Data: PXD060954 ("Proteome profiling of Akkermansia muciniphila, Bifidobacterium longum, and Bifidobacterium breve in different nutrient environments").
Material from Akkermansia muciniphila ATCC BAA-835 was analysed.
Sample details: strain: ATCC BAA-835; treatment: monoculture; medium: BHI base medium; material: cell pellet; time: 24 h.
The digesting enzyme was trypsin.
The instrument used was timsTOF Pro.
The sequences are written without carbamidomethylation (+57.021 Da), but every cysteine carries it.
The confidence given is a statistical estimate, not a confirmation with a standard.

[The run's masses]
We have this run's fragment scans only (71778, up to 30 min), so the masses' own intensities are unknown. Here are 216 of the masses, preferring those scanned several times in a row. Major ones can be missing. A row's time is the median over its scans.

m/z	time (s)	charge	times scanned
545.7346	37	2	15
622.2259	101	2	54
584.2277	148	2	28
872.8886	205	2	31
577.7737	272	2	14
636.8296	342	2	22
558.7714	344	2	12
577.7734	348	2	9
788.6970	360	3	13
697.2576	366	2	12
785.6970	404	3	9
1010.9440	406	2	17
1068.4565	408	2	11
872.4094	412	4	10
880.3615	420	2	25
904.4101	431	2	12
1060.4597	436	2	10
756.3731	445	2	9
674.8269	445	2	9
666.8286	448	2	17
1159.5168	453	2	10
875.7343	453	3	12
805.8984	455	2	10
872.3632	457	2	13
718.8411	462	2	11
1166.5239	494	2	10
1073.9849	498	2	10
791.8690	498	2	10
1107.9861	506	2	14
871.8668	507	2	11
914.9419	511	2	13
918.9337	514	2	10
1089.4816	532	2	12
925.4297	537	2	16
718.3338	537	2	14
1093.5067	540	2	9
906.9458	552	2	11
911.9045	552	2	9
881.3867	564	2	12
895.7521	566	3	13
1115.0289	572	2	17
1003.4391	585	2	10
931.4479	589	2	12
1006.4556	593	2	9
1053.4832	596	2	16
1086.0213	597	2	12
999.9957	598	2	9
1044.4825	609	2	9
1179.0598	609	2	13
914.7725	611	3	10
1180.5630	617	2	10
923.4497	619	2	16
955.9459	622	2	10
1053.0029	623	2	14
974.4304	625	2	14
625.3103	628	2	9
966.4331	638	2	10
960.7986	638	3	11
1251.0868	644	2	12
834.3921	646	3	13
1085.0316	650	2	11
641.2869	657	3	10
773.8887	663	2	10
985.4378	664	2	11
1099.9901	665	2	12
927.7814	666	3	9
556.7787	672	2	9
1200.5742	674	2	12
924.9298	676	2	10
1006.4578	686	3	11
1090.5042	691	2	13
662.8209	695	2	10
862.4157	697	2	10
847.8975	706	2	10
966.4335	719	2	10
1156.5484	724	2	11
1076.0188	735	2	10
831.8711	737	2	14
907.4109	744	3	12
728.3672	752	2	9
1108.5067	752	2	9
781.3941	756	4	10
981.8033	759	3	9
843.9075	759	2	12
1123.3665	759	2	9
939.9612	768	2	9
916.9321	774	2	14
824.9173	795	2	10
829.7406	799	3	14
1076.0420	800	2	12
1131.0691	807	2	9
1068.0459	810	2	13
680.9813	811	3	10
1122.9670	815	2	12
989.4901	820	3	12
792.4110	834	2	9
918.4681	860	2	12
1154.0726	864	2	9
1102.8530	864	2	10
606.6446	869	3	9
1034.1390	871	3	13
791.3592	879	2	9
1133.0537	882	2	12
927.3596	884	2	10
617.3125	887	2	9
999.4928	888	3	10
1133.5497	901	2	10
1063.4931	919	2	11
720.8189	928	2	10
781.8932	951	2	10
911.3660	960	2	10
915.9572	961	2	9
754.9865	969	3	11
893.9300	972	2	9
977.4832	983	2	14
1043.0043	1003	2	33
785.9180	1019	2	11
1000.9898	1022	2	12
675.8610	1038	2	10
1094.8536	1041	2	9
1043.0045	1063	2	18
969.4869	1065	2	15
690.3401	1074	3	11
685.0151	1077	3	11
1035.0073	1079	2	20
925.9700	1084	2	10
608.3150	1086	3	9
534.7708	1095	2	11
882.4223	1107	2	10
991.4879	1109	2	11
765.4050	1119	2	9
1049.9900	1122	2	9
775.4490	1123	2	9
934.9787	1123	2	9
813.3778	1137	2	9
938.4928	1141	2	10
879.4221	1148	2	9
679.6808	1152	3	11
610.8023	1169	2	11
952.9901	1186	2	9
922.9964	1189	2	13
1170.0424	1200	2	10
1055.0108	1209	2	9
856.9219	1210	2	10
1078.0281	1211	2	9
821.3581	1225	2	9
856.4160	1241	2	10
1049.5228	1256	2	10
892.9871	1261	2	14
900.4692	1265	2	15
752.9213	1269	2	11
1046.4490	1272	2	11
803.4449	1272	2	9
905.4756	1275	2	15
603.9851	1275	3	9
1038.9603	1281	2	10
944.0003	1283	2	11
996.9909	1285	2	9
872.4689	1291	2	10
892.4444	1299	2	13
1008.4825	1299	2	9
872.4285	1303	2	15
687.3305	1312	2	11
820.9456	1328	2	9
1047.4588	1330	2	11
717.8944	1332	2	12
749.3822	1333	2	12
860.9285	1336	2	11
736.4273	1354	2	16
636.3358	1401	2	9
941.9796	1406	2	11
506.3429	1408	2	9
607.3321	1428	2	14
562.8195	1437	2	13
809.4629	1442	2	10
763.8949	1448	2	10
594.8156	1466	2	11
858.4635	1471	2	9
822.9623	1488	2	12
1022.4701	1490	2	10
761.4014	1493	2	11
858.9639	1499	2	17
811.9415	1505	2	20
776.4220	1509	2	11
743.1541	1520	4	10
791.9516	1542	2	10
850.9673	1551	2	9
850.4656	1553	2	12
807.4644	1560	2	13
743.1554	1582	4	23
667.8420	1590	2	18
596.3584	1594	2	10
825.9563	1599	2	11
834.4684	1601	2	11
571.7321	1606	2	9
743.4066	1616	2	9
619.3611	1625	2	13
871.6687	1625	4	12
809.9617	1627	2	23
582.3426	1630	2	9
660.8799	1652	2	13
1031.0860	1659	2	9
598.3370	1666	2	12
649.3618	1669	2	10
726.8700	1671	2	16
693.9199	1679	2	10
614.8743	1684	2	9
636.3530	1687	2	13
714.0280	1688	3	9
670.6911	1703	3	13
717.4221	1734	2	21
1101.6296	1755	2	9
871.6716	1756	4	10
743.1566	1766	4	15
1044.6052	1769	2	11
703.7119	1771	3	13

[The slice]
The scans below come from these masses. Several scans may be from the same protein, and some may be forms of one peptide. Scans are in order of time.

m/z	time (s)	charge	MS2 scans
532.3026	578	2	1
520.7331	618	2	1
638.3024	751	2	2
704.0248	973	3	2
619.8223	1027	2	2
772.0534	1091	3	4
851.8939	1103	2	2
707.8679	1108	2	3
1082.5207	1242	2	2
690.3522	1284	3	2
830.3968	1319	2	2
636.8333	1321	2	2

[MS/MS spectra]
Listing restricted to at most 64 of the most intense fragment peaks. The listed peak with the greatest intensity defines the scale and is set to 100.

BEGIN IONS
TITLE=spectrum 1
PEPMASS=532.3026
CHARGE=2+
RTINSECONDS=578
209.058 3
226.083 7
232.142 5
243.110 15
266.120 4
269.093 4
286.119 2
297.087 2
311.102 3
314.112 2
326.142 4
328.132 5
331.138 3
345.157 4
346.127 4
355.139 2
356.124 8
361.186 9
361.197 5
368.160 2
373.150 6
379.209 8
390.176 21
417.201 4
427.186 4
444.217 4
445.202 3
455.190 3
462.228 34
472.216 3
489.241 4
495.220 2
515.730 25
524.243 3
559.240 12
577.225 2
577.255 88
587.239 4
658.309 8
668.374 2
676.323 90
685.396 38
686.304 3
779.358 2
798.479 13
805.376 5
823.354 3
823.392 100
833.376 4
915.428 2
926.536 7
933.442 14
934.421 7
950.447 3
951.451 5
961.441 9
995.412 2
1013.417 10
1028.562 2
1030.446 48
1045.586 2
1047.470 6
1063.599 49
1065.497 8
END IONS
Fragment assignments: y2 at 232.142, y7 at 685.396, y8 at 798.479, y9 at 926.536, b2 at 266.120, b3 at 379.209, y7-NH3 at 668.374, b3-H2O at 361.197, precursor at 1063.599
First choice: HQIPVVASGR
Conf.: 90%
Likely co-fragmented peptide: NQFVDTEGR, 2+, precursor 533.25. Ions: b3 at 390.176, y4 at 462.228, b4 at 489.241, y5 at 577.255, y6 at 676.323, y7 at 823.392, y8 at 951.451

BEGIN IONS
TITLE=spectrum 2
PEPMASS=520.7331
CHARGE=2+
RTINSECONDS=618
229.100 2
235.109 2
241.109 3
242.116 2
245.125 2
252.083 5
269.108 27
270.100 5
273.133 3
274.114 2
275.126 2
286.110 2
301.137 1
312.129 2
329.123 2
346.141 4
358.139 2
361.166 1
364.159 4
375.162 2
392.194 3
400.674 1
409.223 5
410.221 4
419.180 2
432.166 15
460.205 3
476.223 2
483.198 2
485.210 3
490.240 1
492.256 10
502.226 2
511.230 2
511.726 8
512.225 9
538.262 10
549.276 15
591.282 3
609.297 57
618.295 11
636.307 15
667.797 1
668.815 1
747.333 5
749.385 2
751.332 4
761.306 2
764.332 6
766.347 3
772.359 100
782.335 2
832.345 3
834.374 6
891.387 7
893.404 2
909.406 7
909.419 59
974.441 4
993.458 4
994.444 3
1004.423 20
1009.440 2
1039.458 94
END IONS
Fragment assignments: y3 at 409.223, y4 at 538.262, y5 at 609.297, y6 at 772.359, y7 at 909.419, b2 at 269.108, b3 at 432.166, y2-NH3 at 245.125, y3-NH3 at 392.194, y5-H2O at 591.282, b6-H2O at 761.306, a2 at 241.109, precursor-H2O^2+ at 511.726, precursor-NH3^2+ at 512.225, YA internal at 235.109
First choice: MHYAEFSR
Conf.: 99%

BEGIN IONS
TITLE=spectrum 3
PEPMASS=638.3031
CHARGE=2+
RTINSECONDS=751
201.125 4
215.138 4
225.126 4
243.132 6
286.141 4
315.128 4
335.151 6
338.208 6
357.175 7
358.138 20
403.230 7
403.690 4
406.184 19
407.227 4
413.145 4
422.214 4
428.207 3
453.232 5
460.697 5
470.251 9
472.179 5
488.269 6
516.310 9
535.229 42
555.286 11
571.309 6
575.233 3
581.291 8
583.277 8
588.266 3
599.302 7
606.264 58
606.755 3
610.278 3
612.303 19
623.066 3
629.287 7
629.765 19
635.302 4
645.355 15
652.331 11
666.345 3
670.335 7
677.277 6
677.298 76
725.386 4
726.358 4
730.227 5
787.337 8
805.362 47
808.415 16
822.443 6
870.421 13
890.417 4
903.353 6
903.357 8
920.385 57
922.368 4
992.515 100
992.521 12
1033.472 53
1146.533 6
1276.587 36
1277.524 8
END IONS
Fragment assignments: y2 at 335.151, y3 at 406.184, y4 at 535.229, y5 at 606.264, y6 at 677.298, y7 at 805.362, y8 at 920.385, y8^2+ at 460.697, y9 at 1033.472, b2 at 243.132, b5 at 599.302, b6 at 670.335, b8 at 870.421, y5-H2O at 588.266, y7-H2O at 787.337, y8-NH3 at 903.357, b2-H2O at 225.126, b3-H2O at 338.208, b4-H2O at 453.232, b5-H2O at 581.291, b6-H2O at 652.331, a2 at 215.138, a5 at 571.309, precursor-H2O^2+ at 629.287, DQA internal at 315.128, LDQ internal at 357.175
First choice: ELLDQAAEACR
Conf.: 99%

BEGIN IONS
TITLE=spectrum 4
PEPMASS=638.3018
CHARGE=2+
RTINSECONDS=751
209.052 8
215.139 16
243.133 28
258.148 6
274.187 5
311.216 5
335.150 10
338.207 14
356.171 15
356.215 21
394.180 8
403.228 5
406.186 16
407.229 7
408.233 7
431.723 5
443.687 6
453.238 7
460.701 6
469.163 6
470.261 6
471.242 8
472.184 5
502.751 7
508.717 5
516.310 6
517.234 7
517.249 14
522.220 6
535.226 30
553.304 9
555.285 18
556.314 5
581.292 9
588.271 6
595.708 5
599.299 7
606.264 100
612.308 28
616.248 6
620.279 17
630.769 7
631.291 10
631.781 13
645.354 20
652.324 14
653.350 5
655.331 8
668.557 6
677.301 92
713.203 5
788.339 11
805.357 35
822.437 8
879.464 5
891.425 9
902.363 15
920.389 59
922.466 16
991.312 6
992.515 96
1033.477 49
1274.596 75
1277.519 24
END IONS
The same precursor as scan 3 and at about the same time. The peaks in common include scan 3's y3, y4, y5, y6, y7, y8, y8^2+ and y9.
Fragment assignments: y2 at 335.150, y3 at 406.186, y4 at 535.226, y5 at 606.264, y6 at 677.301, y7 at 805.357, y8 at 920.389, y8^2+ at 460.701, y9 at 1033.477, y9^2+ at 517.234, b2 at 243.133, b3 at 356.215, b4 at 471.242, b5 at 599.299, y7-NH3 at 788.339, y7-H2O^2+ at 394.180, y8-H2O at 902.363, y9-NH3^2+ at 508.717, b3-H2O at 338.207, b4-H2O at 453.238, b5-H2O at 581.292, b6-H2O at 652.324, a2 at 215.139, LLDQ internal at 470.261
First choice: ELLDQAAEACR
Conf.: 99%

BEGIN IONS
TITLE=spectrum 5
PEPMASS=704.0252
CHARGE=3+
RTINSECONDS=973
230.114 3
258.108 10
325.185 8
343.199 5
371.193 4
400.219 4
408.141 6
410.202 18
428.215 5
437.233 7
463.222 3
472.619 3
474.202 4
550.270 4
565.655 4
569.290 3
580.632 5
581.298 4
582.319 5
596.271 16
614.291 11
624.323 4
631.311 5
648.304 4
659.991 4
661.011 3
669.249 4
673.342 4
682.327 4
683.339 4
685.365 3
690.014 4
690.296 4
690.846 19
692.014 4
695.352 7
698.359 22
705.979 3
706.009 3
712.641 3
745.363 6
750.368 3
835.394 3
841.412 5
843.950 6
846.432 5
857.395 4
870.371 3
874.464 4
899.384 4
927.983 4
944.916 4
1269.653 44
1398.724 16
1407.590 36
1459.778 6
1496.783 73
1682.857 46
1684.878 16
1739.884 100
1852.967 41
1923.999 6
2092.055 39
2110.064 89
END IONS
Fragment assignments: y6 at 648.304, y7 at 745.363, y8^2+ at 437.233, y12 at 1269.653, y14 at 1496.783, y15 at 1682.857, y16 at 1739.884, y17 at 1852.967, y18 at 1923.999, y19^3+ at 661.011, b3 at 258.108, b4 at 371.193, b5 at 428.215, b6 at 614.291, b8 at 841.412, y13-NH3^2+ at 690.846, b5-H2O at 410.202, b7-H2O at 695.352, a3 at 230.114, a4 at 343.199, a5 at 400.219, precursor-NH3^3+ at 698.359, precursor at 2110.064, VQP internal at 325.185
First choice: EGALGWVQPIADKPGHYSGK
Conf.: 90%

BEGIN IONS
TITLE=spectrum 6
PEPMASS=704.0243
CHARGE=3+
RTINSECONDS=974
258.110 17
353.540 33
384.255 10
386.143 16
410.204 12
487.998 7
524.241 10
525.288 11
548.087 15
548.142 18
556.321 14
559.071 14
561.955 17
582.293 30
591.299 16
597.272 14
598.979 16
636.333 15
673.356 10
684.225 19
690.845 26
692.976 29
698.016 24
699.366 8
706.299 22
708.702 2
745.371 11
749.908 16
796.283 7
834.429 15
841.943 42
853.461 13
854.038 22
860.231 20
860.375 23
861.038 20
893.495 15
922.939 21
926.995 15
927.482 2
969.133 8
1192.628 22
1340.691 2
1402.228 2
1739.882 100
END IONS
The same precursor as scan 5 and at about the same time. Shared peaks include that scan's b3, y7 and y16.
Fragment assignments: y5 at 591.299, y7 at 745.371, y13^2+ at 699.366, y15^2+ at 841.943, y16 at 1739.882, y17^2+ at 926.995, b3 at 258.110, y13-NH3^2+ at 690.845, b5-H2O at 410.204
First choice: EGALGWVQPIADKPGHYSGK
Conf.: 90%

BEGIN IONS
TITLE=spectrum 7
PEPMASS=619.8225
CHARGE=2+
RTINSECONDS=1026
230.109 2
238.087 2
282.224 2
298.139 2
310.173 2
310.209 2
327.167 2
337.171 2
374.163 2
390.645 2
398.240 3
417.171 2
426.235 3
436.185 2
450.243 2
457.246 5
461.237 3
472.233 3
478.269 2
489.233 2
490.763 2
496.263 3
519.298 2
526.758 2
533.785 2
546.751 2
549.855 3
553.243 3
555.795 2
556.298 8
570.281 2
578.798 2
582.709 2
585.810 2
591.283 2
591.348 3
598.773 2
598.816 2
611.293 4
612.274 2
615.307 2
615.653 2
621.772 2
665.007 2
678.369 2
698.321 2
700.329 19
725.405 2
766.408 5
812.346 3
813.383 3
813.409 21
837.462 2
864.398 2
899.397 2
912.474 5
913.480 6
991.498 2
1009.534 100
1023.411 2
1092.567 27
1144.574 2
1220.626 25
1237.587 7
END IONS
Fragment assignments: y2 at 310.173, y3 at 457.246, y5 at 700.329, y6 at 813.409, y7 at 912.474, y8 at 1009.534, y9^2+ at 555.795, b3 at 230.109, b4 at 327.167, b5 at 426.235, y8-H2O^2+ at 496.263, y9-H2O at 1092.567, a5 at 398.240, PVI internal at 310.209, y7 isotope at 913.480
First choice: AGTPVINEFYK
Conf.: 99%

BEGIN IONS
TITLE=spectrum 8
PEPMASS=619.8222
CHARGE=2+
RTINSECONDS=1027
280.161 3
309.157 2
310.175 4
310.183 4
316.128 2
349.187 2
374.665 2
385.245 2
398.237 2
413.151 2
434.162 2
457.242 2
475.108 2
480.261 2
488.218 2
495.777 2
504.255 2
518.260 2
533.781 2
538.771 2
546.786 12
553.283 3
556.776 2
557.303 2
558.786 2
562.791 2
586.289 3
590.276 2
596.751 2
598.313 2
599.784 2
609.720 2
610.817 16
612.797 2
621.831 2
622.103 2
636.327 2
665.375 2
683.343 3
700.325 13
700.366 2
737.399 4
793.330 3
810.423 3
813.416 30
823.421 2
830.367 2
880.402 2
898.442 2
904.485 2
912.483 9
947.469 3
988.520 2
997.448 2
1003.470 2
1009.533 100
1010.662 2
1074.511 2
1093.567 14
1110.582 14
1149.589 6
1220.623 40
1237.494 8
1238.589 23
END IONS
The same precursor as scan 7 and at about the same time. Shared peaks include scan 7's y2, y3, y5, y6, y7 and y8.
Fragment assignments: y2 at 310.175, y3 at 457.242, y4 at 586.289, y5 at 700.325, y6 at 813.416, y7 at 912.483, y8 at 1009.533, y9 at 1110.582, y9-NH3 at 1093.567, y9-H2O^2+ at 546.786, y10-H2O at 1149.589, b4-H2O at 309.157, b7-NH3 at 636.327, b10-H2O at 1074.511, precursor-H2O^2+ at 610.817, PVINEF internal at 700.366
First choice: AGTPVINEFYK
Conf.: 99%

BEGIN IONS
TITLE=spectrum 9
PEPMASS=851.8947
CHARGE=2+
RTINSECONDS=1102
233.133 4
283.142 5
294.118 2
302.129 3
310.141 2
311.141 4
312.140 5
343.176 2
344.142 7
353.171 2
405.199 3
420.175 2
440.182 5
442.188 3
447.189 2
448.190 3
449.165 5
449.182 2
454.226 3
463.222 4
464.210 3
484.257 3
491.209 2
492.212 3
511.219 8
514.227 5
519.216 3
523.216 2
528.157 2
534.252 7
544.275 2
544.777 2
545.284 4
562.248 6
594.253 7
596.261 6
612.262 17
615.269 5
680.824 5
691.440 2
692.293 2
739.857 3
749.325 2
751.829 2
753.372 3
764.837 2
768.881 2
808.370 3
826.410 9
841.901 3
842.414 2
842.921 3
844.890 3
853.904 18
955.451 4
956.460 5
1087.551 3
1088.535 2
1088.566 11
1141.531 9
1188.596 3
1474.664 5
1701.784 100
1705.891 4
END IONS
Fragment assignments: y4 at 484.257, y7 at 826.410, y8 at 955.451, y9 at 1141.531, y12 at 1474.664, b3 at 344.142, b4 at 491.209, b5 at 562.248, b13^2+ at 764.837, y7-NH3^2+ at 405.199, a5 at 534.252, y8 isotope at 956.460
First choice: LDDFAWENDLTAHR
Conf.: 90%

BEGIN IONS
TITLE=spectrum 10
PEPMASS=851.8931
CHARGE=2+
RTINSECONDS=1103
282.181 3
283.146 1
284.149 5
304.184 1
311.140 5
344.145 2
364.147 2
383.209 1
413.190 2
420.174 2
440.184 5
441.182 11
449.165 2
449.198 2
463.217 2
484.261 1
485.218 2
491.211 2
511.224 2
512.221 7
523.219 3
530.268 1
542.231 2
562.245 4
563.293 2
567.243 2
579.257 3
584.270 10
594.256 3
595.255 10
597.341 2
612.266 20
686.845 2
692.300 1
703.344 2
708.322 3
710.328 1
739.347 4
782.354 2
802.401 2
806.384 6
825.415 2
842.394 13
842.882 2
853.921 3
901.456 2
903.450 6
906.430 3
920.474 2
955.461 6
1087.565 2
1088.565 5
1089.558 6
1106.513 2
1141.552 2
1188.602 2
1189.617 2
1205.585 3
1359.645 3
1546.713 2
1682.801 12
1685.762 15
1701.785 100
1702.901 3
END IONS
Same precursor as scan 9 and at about the same time. The peaks in common include scan 9's b3, b4, b5, y4, y8 and y9.
Fragment assignments: y3 at 383.209, y4 at 484.261, y5 at 597.341, y8 at 955.461, y9 at 1141.552, y11 at 1359.645, b3 at 344.145, b4 at 491.211, b5 at 562.245, a4 at 463.217, precursor-H2O^2+ at 842.882
First choice: LDDFAWENDLTAHR
Conf.: 90%

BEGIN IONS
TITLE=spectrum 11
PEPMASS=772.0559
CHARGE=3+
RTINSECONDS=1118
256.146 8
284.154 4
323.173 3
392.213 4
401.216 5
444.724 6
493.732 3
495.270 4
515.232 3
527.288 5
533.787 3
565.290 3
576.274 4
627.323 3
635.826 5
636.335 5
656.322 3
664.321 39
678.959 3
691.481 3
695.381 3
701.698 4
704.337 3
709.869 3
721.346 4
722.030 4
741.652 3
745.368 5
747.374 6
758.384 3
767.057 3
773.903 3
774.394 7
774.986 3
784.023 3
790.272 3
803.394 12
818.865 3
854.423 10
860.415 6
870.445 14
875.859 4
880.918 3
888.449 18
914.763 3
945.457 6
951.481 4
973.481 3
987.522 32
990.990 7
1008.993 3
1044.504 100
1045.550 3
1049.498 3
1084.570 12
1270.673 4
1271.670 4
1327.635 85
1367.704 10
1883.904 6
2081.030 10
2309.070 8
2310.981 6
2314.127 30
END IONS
Fragment assignments: y9 at 803.394, y10 at 860.415, y12 at 1044.504, y14 at 1327.635, y14^2+ at 664.321, b7^2+ at 401.216, b8 at 888.449, b8^2+ at 444.724, b9 at 987.522, b10 at 1084.570, b11 at 1270.673, b11^2+ at 635.826, b12 at 1367.704, b7-H2O^2+ at 392.213, b8-H2O at 870.445, b10-H2O^2+ at 533.787, b11-NH3^2+ at 627.323, b14-H2O^2+ at 747.374, b11 isotope at 1271.670
First choice: FRPAETVSVPWPSGGSGDAAGLR
Conf.: 90%

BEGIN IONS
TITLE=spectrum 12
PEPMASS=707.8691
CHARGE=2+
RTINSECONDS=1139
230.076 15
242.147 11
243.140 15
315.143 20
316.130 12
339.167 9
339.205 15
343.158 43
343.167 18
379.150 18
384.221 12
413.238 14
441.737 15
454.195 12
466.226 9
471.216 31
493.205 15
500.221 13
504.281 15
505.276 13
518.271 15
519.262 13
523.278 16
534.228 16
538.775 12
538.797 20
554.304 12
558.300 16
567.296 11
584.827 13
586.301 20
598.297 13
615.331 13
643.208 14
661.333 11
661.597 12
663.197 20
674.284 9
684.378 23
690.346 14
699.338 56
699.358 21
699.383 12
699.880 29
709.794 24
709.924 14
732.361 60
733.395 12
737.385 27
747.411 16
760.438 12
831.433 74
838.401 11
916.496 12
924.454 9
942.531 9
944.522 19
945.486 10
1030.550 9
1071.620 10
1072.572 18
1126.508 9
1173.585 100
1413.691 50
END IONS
Fragment assignments: y5 at 661.333, y6 at 732.361, y7 at 831.433, y8 at 944.522, y9 at 1072.572, b2 at 230.076, b3 at 343.158, b4 at 471.216, y10-NH3^2+ at 584.827, b4-NH3 at 454.195, b7-NH3 at 737.385, precursor-NH3^2+ at 699.358, LVAE internal at 413.238
First choice: DNLQLVAEWQAK
Conf.: 99%

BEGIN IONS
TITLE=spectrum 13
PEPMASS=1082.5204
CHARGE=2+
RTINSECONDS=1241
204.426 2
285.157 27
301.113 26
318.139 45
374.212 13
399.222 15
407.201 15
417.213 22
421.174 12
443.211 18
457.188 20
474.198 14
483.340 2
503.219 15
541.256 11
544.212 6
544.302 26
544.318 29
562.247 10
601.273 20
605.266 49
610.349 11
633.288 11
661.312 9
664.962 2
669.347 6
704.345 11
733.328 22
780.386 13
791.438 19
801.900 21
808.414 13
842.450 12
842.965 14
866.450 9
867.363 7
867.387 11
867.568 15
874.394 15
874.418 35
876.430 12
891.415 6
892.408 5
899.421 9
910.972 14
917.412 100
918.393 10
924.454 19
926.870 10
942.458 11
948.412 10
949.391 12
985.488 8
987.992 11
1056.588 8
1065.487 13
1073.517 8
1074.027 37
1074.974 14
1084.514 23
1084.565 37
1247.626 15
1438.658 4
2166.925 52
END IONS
Fragment assignments: -
First choice: unidentified

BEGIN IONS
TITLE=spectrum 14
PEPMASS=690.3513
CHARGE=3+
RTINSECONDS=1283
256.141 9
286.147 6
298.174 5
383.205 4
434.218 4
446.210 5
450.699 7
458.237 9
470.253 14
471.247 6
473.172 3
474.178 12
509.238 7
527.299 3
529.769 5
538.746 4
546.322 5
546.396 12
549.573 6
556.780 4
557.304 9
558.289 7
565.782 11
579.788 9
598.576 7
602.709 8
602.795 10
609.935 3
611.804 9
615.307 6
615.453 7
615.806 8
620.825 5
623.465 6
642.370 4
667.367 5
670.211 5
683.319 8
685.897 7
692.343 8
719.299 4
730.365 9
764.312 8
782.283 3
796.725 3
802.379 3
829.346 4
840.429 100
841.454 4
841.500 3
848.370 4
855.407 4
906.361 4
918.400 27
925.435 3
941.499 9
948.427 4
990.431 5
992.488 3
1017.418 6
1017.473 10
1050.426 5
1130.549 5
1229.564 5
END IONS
Fragment assignments: y4 at 458.237, y5 at 557.304, y7 at 840.429, y8^2+ at 470.253, b9 at 918.400, b10 at 1017.473, b10^2+ at 509.238, b11 at 1130.549, b11^2+ at 565.782, b12^2+ at 615.307, b8-H2O at 829.346, b9-H2O^2+ at 450.699, b11-H2O^2+ at 556.780, b12^2+ isotope at 615.806
First choice: KDDGCLGTAVIVPWVPEGR
Conf.: 90%

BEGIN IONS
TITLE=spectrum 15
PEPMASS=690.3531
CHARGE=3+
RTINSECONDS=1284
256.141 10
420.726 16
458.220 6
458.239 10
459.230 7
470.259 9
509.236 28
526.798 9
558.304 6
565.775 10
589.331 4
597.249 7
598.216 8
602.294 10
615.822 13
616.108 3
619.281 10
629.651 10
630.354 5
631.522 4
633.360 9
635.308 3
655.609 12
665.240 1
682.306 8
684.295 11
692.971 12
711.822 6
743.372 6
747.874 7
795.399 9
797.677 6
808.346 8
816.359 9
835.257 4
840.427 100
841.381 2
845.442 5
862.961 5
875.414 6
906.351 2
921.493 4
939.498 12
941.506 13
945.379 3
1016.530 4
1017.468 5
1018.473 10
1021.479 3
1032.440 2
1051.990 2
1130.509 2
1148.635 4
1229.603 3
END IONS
The same precursor as scan 14 and at about the same time. The peaks in common include scan 14's b10, b10^2+, b11^2+, y4, y7 and y8^2+.
Fragment assignments: y4 at 458.239, y6 at 743.372, y7 at 840.427, y7^2+ at 420.726, y8 at 939.498, y8^2+ at 470.259, y9^2+ at 526.798, b10 at 1017.468, b10^2+ at 509.236, b11^2+ at 565.775, b12 at 1229.603, y8-H2O at 921.493, b14-H2O^2+ at 747.874
First choice: KDDGCLGTAVIVPWVPEGR
Conf.: 90%

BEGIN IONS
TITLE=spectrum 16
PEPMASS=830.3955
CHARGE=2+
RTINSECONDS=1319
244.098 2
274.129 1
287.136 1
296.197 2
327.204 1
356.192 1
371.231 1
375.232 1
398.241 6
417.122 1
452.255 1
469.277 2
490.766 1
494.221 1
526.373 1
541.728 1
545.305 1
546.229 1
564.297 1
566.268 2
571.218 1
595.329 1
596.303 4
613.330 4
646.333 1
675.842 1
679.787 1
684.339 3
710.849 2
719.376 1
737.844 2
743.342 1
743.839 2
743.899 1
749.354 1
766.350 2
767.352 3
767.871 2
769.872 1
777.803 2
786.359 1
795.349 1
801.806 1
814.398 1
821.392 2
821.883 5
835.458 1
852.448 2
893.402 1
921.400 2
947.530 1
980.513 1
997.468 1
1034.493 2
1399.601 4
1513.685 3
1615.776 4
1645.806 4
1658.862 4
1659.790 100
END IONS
Fragment assignments: -
First choice: no confident match

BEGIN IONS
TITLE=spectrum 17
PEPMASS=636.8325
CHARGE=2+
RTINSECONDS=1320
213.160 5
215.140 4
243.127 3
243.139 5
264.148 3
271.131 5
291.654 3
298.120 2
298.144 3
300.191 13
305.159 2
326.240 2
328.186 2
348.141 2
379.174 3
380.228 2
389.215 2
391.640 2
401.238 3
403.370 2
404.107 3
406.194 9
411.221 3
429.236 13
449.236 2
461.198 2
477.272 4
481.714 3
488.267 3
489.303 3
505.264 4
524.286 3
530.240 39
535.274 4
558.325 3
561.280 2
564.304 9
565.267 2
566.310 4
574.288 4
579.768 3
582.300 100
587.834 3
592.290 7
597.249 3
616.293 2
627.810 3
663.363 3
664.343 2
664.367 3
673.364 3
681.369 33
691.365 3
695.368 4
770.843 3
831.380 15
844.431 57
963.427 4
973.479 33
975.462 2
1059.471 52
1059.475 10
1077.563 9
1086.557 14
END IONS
Fragment assignments: y4 at 582.300, y5 at 681.369, y6 at 844.431, y7 at 973.479, y8 at 1086.557, b3 at 300.191, b4 at 429.236, b5 at 592.290, b6 at 691.365, y2-NH3 at 305.159, y4-NH3 at 565.267, y5-NH3 at 664.343, y8-NH3^2+ at 535.274, b4-H2O at 411.221, b5-H2O at 574.288, a4 at 401.238, a5 at 564.304, a6 at 663.363, VL internal at 213.160, LEY internal at 406.194, VLEY internal at 505.264
First choice: SVLEYVPYFR
Conf.: 99%

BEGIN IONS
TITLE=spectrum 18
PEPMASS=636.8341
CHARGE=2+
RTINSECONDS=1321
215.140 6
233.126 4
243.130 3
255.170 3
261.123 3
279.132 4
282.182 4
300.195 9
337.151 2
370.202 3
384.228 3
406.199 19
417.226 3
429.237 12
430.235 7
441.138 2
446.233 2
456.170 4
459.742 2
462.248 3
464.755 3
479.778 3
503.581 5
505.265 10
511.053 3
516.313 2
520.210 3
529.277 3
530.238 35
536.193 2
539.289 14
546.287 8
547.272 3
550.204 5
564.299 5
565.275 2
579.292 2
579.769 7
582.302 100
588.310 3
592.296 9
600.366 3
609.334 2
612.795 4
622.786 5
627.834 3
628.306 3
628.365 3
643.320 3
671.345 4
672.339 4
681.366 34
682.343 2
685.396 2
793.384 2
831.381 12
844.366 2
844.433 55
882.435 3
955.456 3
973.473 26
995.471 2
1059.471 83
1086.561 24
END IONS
Same precursor as scan 17 and at about the same time. The peaks in common include scan 17's b3, b4, b5, y4, y5, y6, y7 and y8.
Fragment assignments: y4 at 582.302, y5 at 681.366, y6 at 844.433, y7 at 973.473, y8 at 1086.561, b3 at 300.195, b4 at 429.237, b5 at 592.296, y4-NH3 at 565.275, y7-H2O at 955.456, b3-H2O at 282.182, a5 at 564.299, precursor-H2O^2+ at 627.834, PY-CO internal at 233.126, PY internal at 261.123, LEY internal at 406.199, VLEY internal at 505.265
First choice: SVLEYVPYFR
Conf.: 99%

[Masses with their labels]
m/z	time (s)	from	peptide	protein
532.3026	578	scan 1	HQIPVVASGR	argA
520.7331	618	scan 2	MHYAEFSR	argA
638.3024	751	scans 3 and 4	ELLDQAAEACR	argA
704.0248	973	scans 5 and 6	EGALGWVQPIADKPGHYSGK	Glycosyl hydrolase family 88 (B2UQG1)
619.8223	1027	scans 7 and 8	AGTPVINEFYK	Glycosyl hydrolase family 88 (B2UQG1)
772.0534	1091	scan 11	FRPAETVSVPWPSGGSGDAAGLR	Glycosyl hydrolase family 88 (B2UQG1)
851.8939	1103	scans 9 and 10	LDDFAWENDLTAHR	Glycosyl hydrolase family 88 (B2UQG1)
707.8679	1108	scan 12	DNLQLVAEWQAK	Glycosyl hydrolase family 88 (B2UQG1)
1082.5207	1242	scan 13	unknown	-
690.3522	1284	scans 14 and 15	KDDGCLGTAVIVPWVPEGR	Glycosyl hydrolase family 88 (B2UQG1)
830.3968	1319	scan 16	unknown	-
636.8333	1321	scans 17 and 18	SVLEYVPYFR	argA

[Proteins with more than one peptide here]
- Scans 1, 2, 3, 4, 17 and 18: 4 peptides of Amino-acid acetyltransferase (argA, A0A6N2RUQ6). These scans cover residues 14-23, 105-114, 170-180 and 333-340 of its 366 residues.
- Scans 5, 6, 7, 8, 9, 10, 11, 12, 14 and 15: 6 peptides of Glycosyl hydrolase family 88 (Amuc_0863, B2UQG1). These scans cover residues 43-54, 332-351, 392-414, 480-493, 521-531 and 666-684 of its 744 residues.